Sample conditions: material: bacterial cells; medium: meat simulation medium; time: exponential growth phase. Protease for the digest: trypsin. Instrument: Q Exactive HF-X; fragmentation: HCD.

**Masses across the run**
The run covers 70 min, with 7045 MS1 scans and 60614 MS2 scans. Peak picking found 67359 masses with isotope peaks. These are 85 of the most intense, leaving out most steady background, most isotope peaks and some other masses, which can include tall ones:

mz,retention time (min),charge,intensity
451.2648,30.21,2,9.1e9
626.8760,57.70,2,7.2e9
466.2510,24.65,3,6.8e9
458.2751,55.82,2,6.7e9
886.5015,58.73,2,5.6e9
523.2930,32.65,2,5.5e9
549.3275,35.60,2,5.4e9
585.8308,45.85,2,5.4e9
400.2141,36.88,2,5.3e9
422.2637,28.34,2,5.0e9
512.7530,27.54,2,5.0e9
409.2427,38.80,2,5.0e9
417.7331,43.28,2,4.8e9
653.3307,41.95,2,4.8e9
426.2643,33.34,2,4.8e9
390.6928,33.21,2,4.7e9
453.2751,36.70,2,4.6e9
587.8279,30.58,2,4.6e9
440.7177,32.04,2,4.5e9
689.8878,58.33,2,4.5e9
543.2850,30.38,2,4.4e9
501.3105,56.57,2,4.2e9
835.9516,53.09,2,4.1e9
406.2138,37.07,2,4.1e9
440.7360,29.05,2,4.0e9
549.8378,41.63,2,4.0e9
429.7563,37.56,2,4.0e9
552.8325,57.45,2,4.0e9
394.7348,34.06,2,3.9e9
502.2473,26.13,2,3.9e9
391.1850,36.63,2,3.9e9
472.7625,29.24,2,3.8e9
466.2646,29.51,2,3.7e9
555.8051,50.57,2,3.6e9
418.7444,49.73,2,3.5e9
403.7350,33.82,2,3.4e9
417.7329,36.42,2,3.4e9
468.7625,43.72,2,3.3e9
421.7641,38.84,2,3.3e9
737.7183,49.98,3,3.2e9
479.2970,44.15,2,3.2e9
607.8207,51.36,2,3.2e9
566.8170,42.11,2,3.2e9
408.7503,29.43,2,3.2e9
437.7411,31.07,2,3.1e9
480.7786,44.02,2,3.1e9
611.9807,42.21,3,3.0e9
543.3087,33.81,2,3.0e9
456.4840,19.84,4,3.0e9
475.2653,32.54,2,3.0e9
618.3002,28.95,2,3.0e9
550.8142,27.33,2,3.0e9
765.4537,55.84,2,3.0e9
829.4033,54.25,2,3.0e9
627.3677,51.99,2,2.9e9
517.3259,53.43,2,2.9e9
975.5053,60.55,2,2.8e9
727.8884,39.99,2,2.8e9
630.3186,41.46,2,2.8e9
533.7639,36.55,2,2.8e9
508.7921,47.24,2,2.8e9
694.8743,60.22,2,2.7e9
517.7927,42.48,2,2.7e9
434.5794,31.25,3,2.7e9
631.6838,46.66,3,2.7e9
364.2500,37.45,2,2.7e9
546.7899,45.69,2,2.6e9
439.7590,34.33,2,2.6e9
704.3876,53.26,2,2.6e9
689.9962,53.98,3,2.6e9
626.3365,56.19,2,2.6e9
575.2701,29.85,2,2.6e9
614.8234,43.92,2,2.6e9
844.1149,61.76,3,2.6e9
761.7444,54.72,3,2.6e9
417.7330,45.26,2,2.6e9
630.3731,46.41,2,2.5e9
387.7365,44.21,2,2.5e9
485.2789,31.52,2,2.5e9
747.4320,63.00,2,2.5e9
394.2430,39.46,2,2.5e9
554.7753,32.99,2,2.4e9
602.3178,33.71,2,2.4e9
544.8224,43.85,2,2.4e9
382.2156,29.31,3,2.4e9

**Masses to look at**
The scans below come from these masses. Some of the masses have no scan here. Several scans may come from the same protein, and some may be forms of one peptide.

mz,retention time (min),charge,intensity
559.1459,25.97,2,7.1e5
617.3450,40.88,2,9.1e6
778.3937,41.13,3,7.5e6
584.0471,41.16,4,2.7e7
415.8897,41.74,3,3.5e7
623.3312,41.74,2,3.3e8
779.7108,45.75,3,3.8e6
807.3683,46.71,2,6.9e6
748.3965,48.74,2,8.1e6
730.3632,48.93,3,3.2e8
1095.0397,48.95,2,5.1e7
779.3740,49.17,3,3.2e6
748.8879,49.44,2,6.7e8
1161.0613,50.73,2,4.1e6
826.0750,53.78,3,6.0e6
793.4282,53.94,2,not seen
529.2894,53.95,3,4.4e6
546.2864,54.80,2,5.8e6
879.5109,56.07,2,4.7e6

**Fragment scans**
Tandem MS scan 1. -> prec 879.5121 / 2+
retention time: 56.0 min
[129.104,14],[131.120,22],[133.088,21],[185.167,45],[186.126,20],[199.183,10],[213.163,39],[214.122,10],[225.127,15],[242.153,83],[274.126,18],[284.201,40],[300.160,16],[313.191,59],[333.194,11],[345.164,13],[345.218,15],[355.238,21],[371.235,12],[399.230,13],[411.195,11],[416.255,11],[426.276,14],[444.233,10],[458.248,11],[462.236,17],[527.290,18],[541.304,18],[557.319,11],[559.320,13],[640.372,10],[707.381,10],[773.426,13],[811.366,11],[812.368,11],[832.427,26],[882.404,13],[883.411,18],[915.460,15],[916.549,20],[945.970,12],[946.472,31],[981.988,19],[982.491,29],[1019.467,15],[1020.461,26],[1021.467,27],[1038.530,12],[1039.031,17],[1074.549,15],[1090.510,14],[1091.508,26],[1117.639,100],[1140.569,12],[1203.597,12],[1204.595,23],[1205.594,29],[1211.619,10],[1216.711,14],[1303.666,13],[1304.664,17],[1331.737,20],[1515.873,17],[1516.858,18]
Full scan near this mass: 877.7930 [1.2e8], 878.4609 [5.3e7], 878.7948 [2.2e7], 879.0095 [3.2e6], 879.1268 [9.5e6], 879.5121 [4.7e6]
Identified fragments:
129.10 y1-H2O
225.13 b2-NH3
242.15 b2
300.16 internal-ALD
313.19 b3
345.22 y3
399.23 y4-NH3
416.26 y4
426.28 b4
527.29 y6-NH3
541.30 b5
559.32 y11(2+)
640.37 b6
707.38 y7
1117.64 y11
1216.71 y12
1331.74 y13
1515.87 y15
Top hit: LQALDVPVTLYGAAPTK selected as M+1
Confidence in the match: confident

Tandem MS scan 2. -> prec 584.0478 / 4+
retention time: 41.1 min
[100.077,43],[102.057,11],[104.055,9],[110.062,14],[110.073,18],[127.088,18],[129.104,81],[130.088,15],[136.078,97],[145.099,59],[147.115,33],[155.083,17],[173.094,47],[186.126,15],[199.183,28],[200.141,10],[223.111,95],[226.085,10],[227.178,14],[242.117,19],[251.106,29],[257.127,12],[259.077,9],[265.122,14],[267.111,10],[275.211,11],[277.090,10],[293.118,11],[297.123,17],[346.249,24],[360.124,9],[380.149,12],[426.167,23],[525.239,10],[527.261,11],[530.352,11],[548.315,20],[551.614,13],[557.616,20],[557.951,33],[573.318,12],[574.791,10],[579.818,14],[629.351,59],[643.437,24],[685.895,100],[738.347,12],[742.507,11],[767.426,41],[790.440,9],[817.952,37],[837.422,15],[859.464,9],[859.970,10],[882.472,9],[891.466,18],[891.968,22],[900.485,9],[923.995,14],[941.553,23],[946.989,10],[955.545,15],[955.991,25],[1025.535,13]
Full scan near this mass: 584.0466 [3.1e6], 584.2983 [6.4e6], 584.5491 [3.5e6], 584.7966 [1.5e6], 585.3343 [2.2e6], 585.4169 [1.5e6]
Identified fragments:
102.06 Imm-E
104.06 Imm-M
129.10 y1-H2O
130.09 y1-NH3
136.08 Imm-Y
145.10 a2
147.12 y1
155.08 b2-H2O
173.09 b2
200.14 internal-AK
223.11 internal-SY-CO
242.12 b3-H2O
251.11 internal-SY
259.08 internal-EM[+15.9949]-H2O
265.12 internal-TY
275.21 y2
277.09 internal-EM[+15.9949]
293.12 internal-YE
346.25 y3
380.15 internal-SYE
548.32 y5
579.82 y10(2+)
629.35 y11(2+)
685.90 y12(2+)
767.43 y13(2+)
790.44 y7
817.95 y14(2+)
882.47 y15-H2O(2+)
891.47 y15(2+)
891.97 y15(2+) isotope
924.00 y16-CH4SO(2+)
946.99 y16-H2O(2+)
955.99 y16(2+)
Top hit: ATSYEM[+15.9949]TYIVRPDLESDAKK
Confidence in the match: confident

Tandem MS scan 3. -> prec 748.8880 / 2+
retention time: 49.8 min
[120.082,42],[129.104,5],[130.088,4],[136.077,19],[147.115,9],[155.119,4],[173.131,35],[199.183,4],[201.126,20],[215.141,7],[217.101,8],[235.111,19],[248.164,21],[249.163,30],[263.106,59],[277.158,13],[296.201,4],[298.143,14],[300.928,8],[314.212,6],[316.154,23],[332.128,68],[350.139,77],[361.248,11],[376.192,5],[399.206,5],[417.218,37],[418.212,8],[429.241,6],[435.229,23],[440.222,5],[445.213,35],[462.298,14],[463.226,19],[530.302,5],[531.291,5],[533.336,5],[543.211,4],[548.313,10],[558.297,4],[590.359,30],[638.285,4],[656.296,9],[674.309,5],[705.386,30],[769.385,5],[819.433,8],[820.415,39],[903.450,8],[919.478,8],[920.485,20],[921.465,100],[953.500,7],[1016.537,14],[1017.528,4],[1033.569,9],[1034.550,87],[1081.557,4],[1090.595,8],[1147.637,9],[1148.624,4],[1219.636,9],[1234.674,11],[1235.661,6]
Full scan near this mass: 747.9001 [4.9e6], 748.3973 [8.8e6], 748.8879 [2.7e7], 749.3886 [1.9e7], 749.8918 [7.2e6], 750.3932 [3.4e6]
Identified fragments:
120.08 Imm-F
129.10 y1-H2O
130.09 y1-NH3
147.12 y1
173.13 internal-SI-CO
201.13 internal-SI
215.14 internal-LT
235.11 a2
248.16 y2
263.11 b2
296.20 internal-SIL-H2O
298.14 internal-DSI-H2O
314.21 internal-SIL
316.15 internal-DSI
332.13 b3-H2O
350.14 b3
361.25 y3
429.24 internal-DSIL
435.23 a4
445.21 b4-H2O
462.30 y4
463.23 b4
533.34 y5
558.30 b5-H2O
590.36 y6
705.39 y7
820.42 y8
903.45 y9-H2O
921.47 y9
1016.54 y10-H2O
1017.53 y10-NH3
1034.55 y10
1147.64 y11
1234.67 y12
Top hit: FDSILTDN[+0.9840]GATITK
Confidence in the match: confident

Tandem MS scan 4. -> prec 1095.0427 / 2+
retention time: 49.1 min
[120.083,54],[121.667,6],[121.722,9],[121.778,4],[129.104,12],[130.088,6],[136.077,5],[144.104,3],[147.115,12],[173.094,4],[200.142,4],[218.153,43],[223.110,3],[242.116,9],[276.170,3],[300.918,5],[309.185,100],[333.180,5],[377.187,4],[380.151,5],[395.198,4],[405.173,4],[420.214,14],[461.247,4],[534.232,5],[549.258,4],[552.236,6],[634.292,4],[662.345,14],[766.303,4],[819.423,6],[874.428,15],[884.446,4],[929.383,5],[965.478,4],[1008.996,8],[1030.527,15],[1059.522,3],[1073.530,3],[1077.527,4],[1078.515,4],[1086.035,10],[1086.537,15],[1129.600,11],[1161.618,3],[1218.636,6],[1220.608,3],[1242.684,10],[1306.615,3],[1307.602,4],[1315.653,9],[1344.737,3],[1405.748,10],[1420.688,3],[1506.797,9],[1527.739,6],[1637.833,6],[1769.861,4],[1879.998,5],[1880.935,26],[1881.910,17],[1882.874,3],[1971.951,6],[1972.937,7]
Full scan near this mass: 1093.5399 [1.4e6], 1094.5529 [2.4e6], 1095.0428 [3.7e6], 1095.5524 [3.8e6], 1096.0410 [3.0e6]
Against scan 2, the neutral mass is about 144.09 Da lighter. Shared peaks include that scan's b2 and y1. Moved by the same mass, divided by the ion's charge: that scan's y15(2+) to 819.42 (y14(2+) here).
Identified fragments:
129.10 y1-H2O
130.09 y1-NH3
136.08 Imm-Y
147.12 y1
173.09 b2
200.14 y2-H2O
218.15 y2
242.12 b3-H2O
333.18 y3
380.15 internal-SYE
420.21 y4
549.26 y5
552.24 b5
662.35 y6
819.42 y14(2+)
874.43 y8
929.38 b8-H2O
965.48 y16(2+)
1009.00 y17(2+)
1030.53 y9
1059.52 y18(2+)
1086.04 prec-H2O(2+)
1086.54 prec-H2O(2+) isotope
1129.60 y10
1242.68 y11
1315.65 b11
1405.75 y12
1506.80 y13
1527.74 b13
1637.83 y14
1769.86 b15
Top hit: ATSYEMTYIVRPDLESDAK
Confidence in the match: confident

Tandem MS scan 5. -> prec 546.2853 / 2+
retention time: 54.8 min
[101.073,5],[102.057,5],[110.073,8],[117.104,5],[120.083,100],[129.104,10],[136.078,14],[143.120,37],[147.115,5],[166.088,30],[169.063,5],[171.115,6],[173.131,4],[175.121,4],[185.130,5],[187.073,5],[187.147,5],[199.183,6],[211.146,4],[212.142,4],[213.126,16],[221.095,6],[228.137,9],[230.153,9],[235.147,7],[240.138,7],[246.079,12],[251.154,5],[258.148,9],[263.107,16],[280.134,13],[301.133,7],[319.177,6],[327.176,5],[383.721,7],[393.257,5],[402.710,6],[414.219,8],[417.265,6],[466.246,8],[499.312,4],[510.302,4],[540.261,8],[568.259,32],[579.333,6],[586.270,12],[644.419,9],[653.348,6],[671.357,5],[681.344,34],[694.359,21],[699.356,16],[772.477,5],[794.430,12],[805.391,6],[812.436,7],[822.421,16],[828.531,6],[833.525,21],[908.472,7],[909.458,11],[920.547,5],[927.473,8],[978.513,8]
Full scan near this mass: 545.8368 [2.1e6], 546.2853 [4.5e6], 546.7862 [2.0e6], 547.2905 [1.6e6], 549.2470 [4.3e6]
Identified fragments:
102.06 a1
110.07 Imm-H
120.08 Imm-F
136.08 Imm-Y
166.09 y1
169.06 b2-H2O
187.07 b2
228.14 internal-IN
251.15 internal-HI
258.15 a3
263.11 y2-NH3
280.13 y2
301.13 internal-YH
414.22 internal-YHI
568.26 b5-H2O
586.27 b5
671.36 a6
681.34 b6-H2O
699.36 b6
794.43 b7-H2O
812.44 b7
908.47 b8-H2O
909.46 b8-NH3
Top hit: EGVYHIINF
Confidence in the match: confident

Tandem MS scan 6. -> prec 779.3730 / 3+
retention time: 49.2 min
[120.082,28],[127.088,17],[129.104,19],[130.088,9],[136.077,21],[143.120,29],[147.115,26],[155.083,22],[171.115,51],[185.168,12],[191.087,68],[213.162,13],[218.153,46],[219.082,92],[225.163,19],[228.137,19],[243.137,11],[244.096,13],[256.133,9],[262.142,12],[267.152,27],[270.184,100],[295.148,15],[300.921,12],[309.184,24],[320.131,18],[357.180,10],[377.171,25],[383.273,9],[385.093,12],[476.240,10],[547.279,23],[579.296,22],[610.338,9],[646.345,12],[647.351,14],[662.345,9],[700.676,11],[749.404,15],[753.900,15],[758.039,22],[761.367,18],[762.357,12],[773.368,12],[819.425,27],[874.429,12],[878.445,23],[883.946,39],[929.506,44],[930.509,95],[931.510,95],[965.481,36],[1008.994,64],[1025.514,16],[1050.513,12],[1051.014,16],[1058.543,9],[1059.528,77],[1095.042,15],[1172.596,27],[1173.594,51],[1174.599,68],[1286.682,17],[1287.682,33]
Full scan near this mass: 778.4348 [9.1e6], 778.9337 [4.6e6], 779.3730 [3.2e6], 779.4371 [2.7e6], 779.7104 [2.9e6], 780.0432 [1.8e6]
Compared with scan 4, the neutral mass is about 147.03 Da heavier. The peaks in common include that scan's y1, y2, y6, y8, y14(2+), y16(2+), y17(2+) and y18(2+).
Identified fragments:
129.10 y1-H2O
130.09 y1-NH3
136.08 Imm-Y
147.12 y1
155.08 b2-CH4SO
191.09 a2
218.15 y2
219.08 b2
256.13 b3-CH4SO
320.13 b3
662.35 y6
753.90 y13(2+)
758.04 prec-CH4SO(3+)
773.37 prec-H2O(3+)
819.43 y14(2+)
874.43 y8
883.95 y15(2+)
965.48 y16(2+)
1008.99 y17(2+)
1050.51 y18-H2O(2+)
1051.01 y18-NH3(2+)
1059.53 y18(2+)
1095.04 y19(2+)
Top hit: M[+15.9949]ATSYEMTYIVRPDLESDAK
Confidence in the match: confident
Probably co-isolated: GIVLNEPSVVAVDDK/2 at m/z 777.93, with b2 171.12, y2 262.14, b3 270.18, y3 377.17, b4 383.27, y4 476.24, y5 547.28, y6 646.35, y9 929.51, y10 1058.54, y11 1172.60

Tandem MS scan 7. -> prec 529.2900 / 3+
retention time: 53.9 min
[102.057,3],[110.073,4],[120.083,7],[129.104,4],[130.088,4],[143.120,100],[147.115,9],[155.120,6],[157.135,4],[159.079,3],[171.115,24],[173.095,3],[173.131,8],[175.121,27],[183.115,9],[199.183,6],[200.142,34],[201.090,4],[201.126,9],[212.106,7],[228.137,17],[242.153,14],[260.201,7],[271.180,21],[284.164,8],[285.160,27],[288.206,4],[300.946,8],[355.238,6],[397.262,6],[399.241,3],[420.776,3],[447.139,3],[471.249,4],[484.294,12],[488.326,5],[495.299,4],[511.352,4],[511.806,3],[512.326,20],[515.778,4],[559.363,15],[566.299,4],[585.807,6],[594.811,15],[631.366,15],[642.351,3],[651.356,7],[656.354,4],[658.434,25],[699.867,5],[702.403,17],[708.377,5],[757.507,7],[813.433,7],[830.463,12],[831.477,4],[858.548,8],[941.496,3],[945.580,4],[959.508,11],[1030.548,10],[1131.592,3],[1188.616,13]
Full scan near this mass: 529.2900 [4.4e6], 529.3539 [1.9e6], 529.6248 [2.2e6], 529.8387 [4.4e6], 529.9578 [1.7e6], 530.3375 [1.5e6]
Identified fragments:
102.06 Imm-E
110.07 Imm-H
120.08 Imm-F
129.10 y1-H2O
130.09 y1-NH3
143.12 a2
147.12 y1
159.08 internal-GT
171.12 b2
173.10 internal-TA
200.14 internal-IN-CO
201.09 internal-AE
228.14 internal-IN
260.20 y2
285.16 b3
397.26 y3
471.25 y8-H2O(2+)
484.29 y4
515.78 y9(2+)
566.30 y10(2+)
585.81 y11-H2O(2+)
594.81 y11(2+)
631.37 y5
642.35 y12-H2O(2+)
651.36 y12(2+)
699.87 y13-NH3(2+)
702.40 y6
708.38 y13(2+)
813.43 y7-NH3
830.46 y7
941.50 y8-H2O
959.51 y8
1030.55 y9
1131.59 y10
1188.62 y11
Top hit: GINLGTAEQAFSHLK
Confidence in the match: confident
Probably co-isolated: LSTVVASILR/2 at m/z 529.84, with y1 175.12, b2 201.13, y2 288.21, y4 488.33, y5 559.36, y6 658.43, y7 757.51, y8 858.55, y9 945.58

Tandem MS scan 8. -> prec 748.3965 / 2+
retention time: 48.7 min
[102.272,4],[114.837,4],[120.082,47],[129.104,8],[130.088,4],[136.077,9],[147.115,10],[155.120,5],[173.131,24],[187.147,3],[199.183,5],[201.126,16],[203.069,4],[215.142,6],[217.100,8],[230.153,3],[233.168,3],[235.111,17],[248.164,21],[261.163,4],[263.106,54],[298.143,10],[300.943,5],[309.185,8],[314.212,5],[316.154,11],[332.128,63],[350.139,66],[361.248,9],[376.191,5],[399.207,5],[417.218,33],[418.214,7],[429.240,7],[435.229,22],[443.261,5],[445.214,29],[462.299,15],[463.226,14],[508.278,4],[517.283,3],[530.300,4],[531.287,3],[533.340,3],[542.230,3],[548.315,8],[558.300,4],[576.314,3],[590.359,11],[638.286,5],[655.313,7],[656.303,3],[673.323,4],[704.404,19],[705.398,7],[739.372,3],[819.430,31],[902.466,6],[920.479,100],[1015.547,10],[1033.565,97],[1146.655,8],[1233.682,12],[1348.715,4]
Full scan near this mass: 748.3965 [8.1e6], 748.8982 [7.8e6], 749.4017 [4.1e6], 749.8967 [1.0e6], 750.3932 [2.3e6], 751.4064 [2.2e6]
Relative to scan 3, this peptide measures about 0.98 Da lighter. Shared peaks include scan 3's b3, b4, y1, y2, y3, y4, y5 and y6. Shifted by that mass: that scan's y7 to 704.40, y8 to 819.43, y9 to 920.48, y10 to 1033.57, y11 to 1146.66.
Identified fragments:
120.08 Imm-F
129.10 y1-H2O
130.09 y1-NH3
147.12 y1
173.13 internal-SI-CO
187.15 internal-LT-CO
201.13 internal-SI
203.07 internal-DS
215.14 internal-LT
230.15 y2-H2O
235.11 a2
248.16 y2
263.11 b2
298.14 internal-DSI-H2O
314.21 internal-SIL
316.15 internal-DSI
332.13 b3-H2O
350.14 b3
361.25 y3
429.24 internal-DSIL
435.23 a4
445.21 b4-H2O
462.30 y4
463.23 b4
508.28 y10-H2O(2+)
517.28 y10(2+)
533.34 y5
548.32 a5
558.30 b5-H2O
576.31 b5
590.36 y6
704.40 y7
819.43 y8
902.47 y9-H2O
920.48 y9
1015.55 y10-H2O
1033.57 y10
1146.66 y11
1233.68 y12
1348.72 y13
Top hit: FDSILTDNGATITK
Confidence in the match: confident

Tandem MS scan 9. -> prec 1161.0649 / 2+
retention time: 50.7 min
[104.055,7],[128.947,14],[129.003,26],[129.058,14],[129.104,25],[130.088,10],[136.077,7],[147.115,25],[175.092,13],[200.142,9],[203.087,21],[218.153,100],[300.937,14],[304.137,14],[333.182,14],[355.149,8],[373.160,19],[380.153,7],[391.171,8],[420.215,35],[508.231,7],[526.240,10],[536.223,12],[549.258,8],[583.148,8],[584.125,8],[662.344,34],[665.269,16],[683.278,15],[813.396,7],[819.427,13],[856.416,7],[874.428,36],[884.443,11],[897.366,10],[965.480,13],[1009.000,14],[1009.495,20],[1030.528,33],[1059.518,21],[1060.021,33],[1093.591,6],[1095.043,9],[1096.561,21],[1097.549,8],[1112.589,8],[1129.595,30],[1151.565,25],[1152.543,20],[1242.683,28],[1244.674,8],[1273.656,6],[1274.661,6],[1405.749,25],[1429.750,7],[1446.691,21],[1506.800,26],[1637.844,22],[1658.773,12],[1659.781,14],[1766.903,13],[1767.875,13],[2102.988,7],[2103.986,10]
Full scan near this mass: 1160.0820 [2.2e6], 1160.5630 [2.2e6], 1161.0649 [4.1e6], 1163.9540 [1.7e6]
Identified fragments:
104.06 Imm-M
129.10 y1-H2O
130.09 y1-NH3
136.08 Imm-Y
147.12 y1
175.09 a2
200.14 y2-H2O
203.09 b2
218.15 y2
304.14 b3
333.18 y3
373.16 b4-H2O
380.15 internal-SYE
391.17 b4
420.22 y4
536.22 b5-H2O
549.26 y5
662.34 y6
665.27 b6-H2O
683.28 b6
819.43 y14(2+)
856.42 y8-H2O
874.43 y8
897.37 b8-H2O
965.48 y16(2+)
1009.00 y17(2+)
1009.50 y17(2+) isotope
1030.53 y9
1059.52 y18(2+)
1060.02 y18(2+) isotope
1095.04 y19(2+)
1129.60 y10
1151.57 prec-H2O(2+)
1242.68 y11
1405.75 y12
1446.69 b12
1506.80 y13
1637.84 y14
1658.77 b14
1659.78 b14 isotope
2102.99 b18
2103.99 b18 isotope
Top hit: MATSYEMTYIVRPDLESDAK selected as M+1
Confidence in the match: confident

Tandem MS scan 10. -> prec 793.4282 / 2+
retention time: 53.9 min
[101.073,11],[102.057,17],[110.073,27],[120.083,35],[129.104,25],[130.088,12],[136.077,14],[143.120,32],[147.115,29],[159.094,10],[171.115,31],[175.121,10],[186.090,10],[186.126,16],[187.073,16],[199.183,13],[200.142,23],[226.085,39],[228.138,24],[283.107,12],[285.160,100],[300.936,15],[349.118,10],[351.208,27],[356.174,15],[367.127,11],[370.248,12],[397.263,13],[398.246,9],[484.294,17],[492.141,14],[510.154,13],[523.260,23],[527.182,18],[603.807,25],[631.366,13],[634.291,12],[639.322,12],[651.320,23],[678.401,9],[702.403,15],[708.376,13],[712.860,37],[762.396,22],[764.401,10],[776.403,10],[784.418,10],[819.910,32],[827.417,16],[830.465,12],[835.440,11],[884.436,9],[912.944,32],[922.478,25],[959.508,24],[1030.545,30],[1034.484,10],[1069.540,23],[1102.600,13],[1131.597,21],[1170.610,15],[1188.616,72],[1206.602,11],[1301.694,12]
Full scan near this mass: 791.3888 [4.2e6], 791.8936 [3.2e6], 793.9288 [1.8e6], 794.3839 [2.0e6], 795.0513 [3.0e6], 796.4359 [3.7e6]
Same neutral mass as scan 7, at another charge and at about the same time. Shared peaks include scan 7's y5, y6, y7, y8, y9, y10, y11 and y13(2+).
Identified fragments:
101.07 Imm-Q
102.06 Imm-E
110.07 Imm-H
120.08 Imm-F
129.10 y1-H2O
130.09 y1-NH3
143.12 a2
147.12 y1
171.12 b2
200.14 internal-IN-CO
228.14 internal-IN
285.16 b3
370.25 a4
397.26 y3
398.25 b4
484.29 y4
631.37 y5
702.40 y6
708.38 y13(2+)
784.42 prec-H2O(2+)
830.47 y7
959.51 y8
1030.55 y9
1131.60 y10
1170.61 y11-H2O
1188.62 y11
1301.69 y12
Top hit: GINLGTAEQAFSHLK
Confidence in the match: confident

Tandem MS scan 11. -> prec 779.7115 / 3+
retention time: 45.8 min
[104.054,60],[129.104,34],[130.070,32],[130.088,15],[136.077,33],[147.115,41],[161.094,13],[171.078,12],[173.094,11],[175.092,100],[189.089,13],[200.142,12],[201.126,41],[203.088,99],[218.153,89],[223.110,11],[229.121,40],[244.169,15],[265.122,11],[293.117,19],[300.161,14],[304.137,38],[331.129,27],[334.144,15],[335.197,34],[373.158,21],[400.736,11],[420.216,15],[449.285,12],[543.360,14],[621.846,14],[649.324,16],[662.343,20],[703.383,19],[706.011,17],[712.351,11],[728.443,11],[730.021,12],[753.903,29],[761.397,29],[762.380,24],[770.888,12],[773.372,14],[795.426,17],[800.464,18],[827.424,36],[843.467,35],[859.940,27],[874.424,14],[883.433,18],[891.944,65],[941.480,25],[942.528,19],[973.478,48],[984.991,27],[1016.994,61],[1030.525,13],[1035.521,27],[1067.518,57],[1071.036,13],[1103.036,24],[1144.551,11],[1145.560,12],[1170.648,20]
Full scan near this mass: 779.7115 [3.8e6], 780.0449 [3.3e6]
Identified fragments:
104.05 Imm-M
129.10 y1-H2O
130.09 y1-NH3
136.08 Imm-Y
147.12 y1
161.09 internal-TS-CO
171.08 internal-TS-H2O
173.09 internal-AT
175.09 a2
189.09 internal-TS
200.14 y2-H2O
201.13 y2-NH3
203.09 b2
218.15 y2
229.12 internal-DL
265.12 internal-TY
293.12 internal-YE
304.14 b3
373.16 b4-H2O
420.22 y4
621.85 y11(2+)
662.34 y6
703.38 y12(2+)
753.90 y13(2+)
773.37 prec-H2O(3+)
795.43 y14-CH4SO(2+)
827.42 y14(2+)
859.94 y15-CH4SO(2+)
874.42 y8
883.43 y15-NH3(2+)
891.94 y15(2+)
941.48 y16-CH4SO(2+)
973.48 y16(2+)
984.99 y17-CH4SO(2+)
1016.99 y17(2+)
1030.53 y9
1035.52 y18-CH4SO(2+)
1067.52 y18(2+)
1071.04 y19-CH4SO(2+)
1103.04 y19(2+)
Top hit: MATSYEM[+15.9949]TYIVRPDLESDAK selected as M+1
Confidence in the match: confident

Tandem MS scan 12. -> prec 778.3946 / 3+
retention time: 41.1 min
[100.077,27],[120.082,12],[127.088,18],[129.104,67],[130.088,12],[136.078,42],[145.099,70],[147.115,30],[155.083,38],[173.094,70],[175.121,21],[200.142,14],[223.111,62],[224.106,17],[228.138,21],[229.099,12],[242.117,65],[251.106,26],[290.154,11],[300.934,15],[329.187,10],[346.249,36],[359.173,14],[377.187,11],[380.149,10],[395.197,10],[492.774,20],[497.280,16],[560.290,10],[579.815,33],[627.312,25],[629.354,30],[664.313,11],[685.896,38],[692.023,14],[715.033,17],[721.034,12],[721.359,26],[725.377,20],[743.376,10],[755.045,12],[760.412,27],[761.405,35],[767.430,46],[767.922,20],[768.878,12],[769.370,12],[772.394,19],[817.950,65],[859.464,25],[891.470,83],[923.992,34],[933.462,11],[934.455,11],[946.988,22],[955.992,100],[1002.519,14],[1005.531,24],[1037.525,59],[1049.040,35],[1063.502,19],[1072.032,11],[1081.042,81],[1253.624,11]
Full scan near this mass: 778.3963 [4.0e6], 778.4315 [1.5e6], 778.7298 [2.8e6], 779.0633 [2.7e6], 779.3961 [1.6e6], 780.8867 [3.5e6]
Same neutral mass as scan 2, at another charge and at about the same time. Shared peaks include that scan's y3, y10(2+), y11(2+), y12(2+), y13(2+), y14(2+), y15(2+) and y16(2+).
Identified fragments:
129.10 y1-H2O
130.09 y1-NH3
136.08 Imm-Y
145.10 a2
147.12 y1
155.08 b2-H2O
173.09 b2
200.14 internal-AK
223.11 internal-SY-CO
242.12 b3-H2O
251.11 internal-SY
346.25 y3
380.15 internal-SYE
579.82 y10(2+)
629.35 y11(2+)
685.90 y12(2+)
692.02 y17(3+)
721.03 y18(3+)
767.43 y13(2+)
772.39 prec-H2O(3+)
817.95 y14(2+)
891.47 y15(2+)
923.99 y16-CH4SO(2+)
946.99 y16-H2O(2+)
955.99 y16(2+)
1002.52 y9
1005.53 y17-CH4SO(2+)
1037.53 y17(2+)
1049.04 y18-CH4SO(2+)
1072.03 y18-H2O(2+)
1081.04 y18(2+)
Top hit: ATSYEM[+15.9949]TYIVRPDLESDAKK
Confidence in the match: confident

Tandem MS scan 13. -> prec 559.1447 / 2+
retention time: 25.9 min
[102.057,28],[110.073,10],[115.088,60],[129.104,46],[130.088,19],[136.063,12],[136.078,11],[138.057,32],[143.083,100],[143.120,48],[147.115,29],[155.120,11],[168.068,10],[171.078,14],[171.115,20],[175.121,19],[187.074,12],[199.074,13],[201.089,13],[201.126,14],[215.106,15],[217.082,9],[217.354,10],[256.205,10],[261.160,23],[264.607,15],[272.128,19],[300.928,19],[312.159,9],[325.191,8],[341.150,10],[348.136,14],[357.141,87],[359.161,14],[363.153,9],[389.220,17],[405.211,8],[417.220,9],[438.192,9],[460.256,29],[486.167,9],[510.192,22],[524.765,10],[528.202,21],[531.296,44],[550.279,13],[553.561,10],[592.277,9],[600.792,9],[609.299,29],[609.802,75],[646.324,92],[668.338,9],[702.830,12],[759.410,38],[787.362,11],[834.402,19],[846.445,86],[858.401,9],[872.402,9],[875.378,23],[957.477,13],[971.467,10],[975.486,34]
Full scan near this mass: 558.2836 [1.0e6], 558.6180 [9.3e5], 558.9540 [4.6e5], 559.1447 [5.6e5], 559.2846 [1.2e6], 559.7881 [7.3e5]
Identified fragments: no assignments
Top hit: unknown

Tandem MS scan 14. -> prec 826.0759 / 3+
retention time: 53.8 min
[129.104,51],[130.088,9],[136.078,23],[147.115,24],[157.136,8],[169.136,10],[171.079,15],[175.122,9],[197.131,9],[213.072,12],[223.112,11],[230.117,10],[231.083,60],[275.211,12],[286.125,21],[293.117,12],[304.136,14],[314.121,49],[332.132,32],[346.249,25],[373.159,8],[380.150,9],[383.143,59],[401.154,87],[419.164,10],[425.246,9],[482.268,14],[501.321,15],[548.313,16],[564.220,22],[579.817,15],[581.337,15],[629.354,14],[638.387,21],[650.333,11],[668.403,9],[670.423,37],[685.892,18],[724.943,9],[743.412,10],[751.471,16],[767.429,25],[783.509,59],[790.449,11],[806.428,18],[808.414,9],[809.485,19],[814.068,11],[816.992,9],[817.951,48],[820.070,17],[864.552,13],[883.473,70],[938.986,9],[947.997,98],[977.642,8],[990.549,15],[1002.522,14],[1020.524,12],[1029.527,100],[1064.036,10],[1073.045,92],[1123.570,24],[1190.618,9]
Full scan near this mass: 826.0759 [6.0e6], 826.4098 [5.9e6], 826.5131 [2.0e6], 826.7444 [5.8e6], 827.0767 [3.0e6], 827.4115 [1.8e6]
Relative to scan 2, the neutral mass is about 143.04 Da heavier. Recurring here: scan 2's y2, y3, y5, y10(2+), y11(2+), y12(2+), y13(2+) and y14(2+).
Identified fragments:
129.10 y1-H2O
130.09 y1-NH3
136.08 Imm-Y
147.12 y1
213.07 b2-H2O
231.08 b2
275.21 y2
293.12 internal-YE
304.14 a3
314.12 b3-H2O
332.13 b3
346.25 y3
380.15 internal-SYE
401.15 b4-H2O
419.16 b4
548.31 y5
564.22 b5-H2O
579.82 y10(2+)
629.35 y11(2+)
685.89 y12(2+)
767.43 y13(2+)
817.95 y14(2+)
820.07 prec-H2O(3+)
883.47 y15(2+)
938.99 y16-H2O(2+)
948.00 y16(2+)
1002.52 y9
1020.52 y17-H2O(2+)
1029.53 y17(2+)
1064.04 y18-H2O(2+)
1073.05 y18(2+)
1123.57 y19(2+)
Top hit: [+27.9949]-MATSYEMTYIVRPDLESDAKK
Confidence in the match: fairly confident

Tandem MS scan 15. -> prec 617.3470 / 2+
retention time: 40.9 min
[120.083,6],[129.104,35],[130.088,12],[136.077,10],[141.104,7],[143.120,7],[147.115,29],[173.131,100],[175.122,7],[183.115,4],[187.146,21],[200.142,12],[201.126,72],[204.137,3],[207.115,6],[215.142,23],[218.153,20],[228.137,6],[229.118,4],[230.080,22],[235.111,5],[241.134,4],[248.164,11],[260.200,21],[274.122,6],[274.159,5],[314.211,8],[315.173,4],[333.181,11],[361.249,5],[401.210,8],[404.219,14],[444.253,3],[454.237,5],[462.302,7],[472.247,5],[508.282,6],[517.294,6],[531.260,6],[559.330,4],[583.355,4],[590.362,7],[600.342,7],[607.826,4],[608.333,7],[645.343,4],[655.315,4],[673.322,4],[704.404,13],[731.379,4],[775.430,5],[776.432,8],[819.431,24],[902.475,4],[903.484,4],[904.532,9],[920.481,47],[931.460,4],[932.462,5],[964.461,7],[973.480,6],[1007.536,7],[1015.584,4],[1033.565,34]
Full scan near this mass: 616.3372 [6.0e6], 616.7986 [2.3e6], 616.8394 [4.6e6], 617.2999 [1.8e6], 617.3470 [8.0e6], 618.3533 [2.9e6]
Relative to scan 8, this peptide measures about 262.10 Da lighter. Recurring here: scan 8's y2, y3, y4, y6, y7, y8, y9 and y10. Shifted by that mass: scan 8's b4 to 201.13 (b2 here), b5 to 314.21 (b3 here).
Identified fragments:
129.10 y1-H2O
130.09 y1-NH3
147.12 y1
173.13 a2
183.12 b2-H2O
187.15 internal-LT-CO
201.13 b2
215.14 internal-LT
230.08 internal-DN
248.16 y2
314.21 b3
361.25 y3
401.21 y8-H2O(2+)
462.30 y4
508.28 y10-H2O(2+)
590.36 y6
704.40 y7
819.43 y8
902.48 y9-H2O
920.48 y9
1033.57 y10
Top hit: SILTDNGATITK
Confidence in the match: confident

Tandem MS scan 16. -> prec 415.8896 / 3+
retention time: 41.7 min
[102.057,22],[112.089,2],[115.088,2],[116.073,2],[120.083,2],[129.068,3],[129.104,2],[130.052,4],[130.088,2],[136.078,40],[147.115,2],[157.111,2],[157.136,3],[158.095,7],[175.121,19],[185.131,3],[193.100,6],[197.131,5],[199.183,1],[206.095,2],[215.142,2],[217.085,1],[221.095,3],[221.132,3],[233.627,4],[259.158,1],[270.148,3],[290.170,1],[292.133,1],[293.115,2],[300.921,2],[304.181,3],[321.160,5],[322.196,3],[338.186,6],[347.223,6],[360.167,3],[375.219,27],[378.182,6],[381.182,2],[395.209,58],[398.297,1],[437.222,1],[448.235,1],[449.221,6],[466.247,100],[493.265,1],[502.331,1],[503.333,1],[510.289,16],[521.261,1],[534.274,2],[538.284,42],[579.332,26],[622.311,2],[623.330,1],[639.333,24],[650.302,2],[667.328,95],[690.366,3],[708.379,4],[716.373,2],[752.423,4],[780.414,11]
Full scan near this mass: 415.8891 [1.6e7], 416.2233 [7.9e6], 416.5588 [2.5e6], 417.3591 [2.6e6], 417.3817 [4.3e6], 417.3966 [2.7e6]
Identified fragments:
102.06 Imm-E
112.09 Imm-R-NH3
120.08 Imm-F
129.07 internal-AG
136.08 Imm-Y
157.11 y1-H2O
157.14 internal-IA-CO
158.10 y1-NH3
175.12 y1
185.13 internal-IA
193.10 internal-GY-CO
221.10 internal-GY
233.63 y4(2+)
290.17 y5(2+)
292.13 internal-AGY
293.12 internal-YE
304.18 b2
321.16 y2-NH3
338.19 y2
347.22 a3
375.22 b3
378.18 y3-NH3
395.21 y3
448.24 y4-H2O
449.22 y4-NH3
466.25 y4
510.29 a4
521.26 b4-NH3
538.28 b4
579.33 y5
623.33 prec(2+)
639.33 a5
650.30 b5-NH3
667.33 b5
690.37 y6-H2O
708.38 y6
752.42 a6
780.41 b6
Top hit: RFAYEIAGYR
Confidence in the match: confident

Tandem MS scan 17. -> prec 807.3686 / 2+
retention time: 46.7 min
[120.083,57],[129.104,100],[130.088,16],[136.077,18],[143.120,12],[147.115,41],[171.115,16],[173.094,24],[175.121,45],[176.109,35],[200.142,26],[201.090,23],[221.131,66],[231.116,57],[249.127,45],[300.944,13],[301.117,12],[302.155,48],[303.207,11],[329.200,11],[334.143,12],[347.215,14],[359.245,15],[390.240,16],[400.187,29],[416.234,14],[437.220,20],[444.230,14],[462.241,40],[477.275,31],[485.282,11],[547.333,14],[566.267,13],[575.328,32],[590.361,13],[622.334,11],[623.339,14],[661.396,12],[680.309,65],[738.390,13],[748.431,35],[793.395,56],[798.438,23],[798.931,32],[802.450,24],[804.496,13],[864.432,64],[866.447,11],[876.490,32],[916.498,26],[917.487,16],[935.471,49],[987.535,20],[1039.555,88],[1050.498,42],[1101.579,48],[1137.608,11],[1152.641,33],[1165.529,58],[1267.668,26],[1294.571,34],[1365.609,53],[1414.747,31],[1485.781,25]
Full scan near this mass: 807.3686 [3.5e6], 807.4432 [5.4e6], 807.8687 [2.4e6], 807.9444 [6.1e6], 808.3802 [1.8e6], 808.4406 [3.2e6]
Identified fragments:
120.08 Imm-F
173.09 internal-TA
175.12 y1
201.09 internal-AE
221.13 a2
231.12 b2-H2O
249.13 b2
302.16 b3-H2O
437.22 y3
566.27 y4
680.31 y5
793.40 y6
864.43 y7
935.47 y8
1050.50 y9
1165.53 y10
1294.57 y11
1365.61 y12
Top hit: FTAEDDAAINEFDR
Confidence in the match: confident

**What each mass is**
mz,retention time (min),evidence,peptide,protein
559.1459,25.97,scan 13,unknown,-
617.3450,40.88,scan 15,SILTDNGATITK,rpsF
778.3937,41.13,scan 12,ATSYEM[+15.9949]TYIVRPDLESDAKK,rpsF
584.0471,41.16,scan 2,ATSYEM[+15.9949]TYIVRPDLESDAKK,rpsF
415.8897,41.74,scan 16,RFAYEIAGYR,rpsF
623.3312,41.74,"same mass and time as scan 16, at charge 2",RFAYEIAGYR,rpsF
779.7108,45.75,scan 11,MATSYEM[+15.9949]TYIVRPDLESDAK selected as M+1,rpsF
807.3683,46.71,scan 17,FTAEDDAAINEFDR,rpsF
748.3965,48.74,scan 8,FDSILTDNGATITK,rpsF
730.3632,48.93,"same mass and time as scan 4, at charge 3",ATSYEMTYIVRPDLESDAK,rpsF
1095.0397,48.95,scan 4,ATSYEMTYIVRPDLESDAK,rpsF
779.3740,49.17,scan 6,M[+15.9949]ATSYEMTYIVRPDLESDAK,rpsF
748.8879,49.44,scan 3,FDSILTDN[+0.9840]GATITK,rpsF
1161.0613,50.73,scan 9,MATSYEMTYIVRPDLESDAK selected as M+1,rpsF
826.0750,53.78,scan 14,[+27.9949]-MATSYEMTYIVRPDLESDAKK,rpsF
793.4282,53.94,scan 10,GINLGTAEQAFSHLK,Diacylglycerol kinase family protein (A0ABP2B9A0)
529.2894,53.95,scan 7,GINLGTAEQAFSHLK,Diacylglycerol kinase family protein (A0ABP2B9A0)
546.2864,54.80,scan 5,EGVYHIINF,rpsF
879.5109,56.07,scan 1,LQALDVPVTLYGAAPTK selected as M+1,LacI family DNA-binding transcriptional regulator (A0A9Q3SZT8)

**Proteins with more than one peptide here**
- Scans 2, 3, 4, 5, 6, 8, 9, 11, 12, 14, 15, 16 and 17: 9 peptides of Small ribosomal subunit protein bS6 (rpsF, A0A9Q3SWN7). These scans cover residues 1-21, 27-40 and 48-79 of its 98 residues.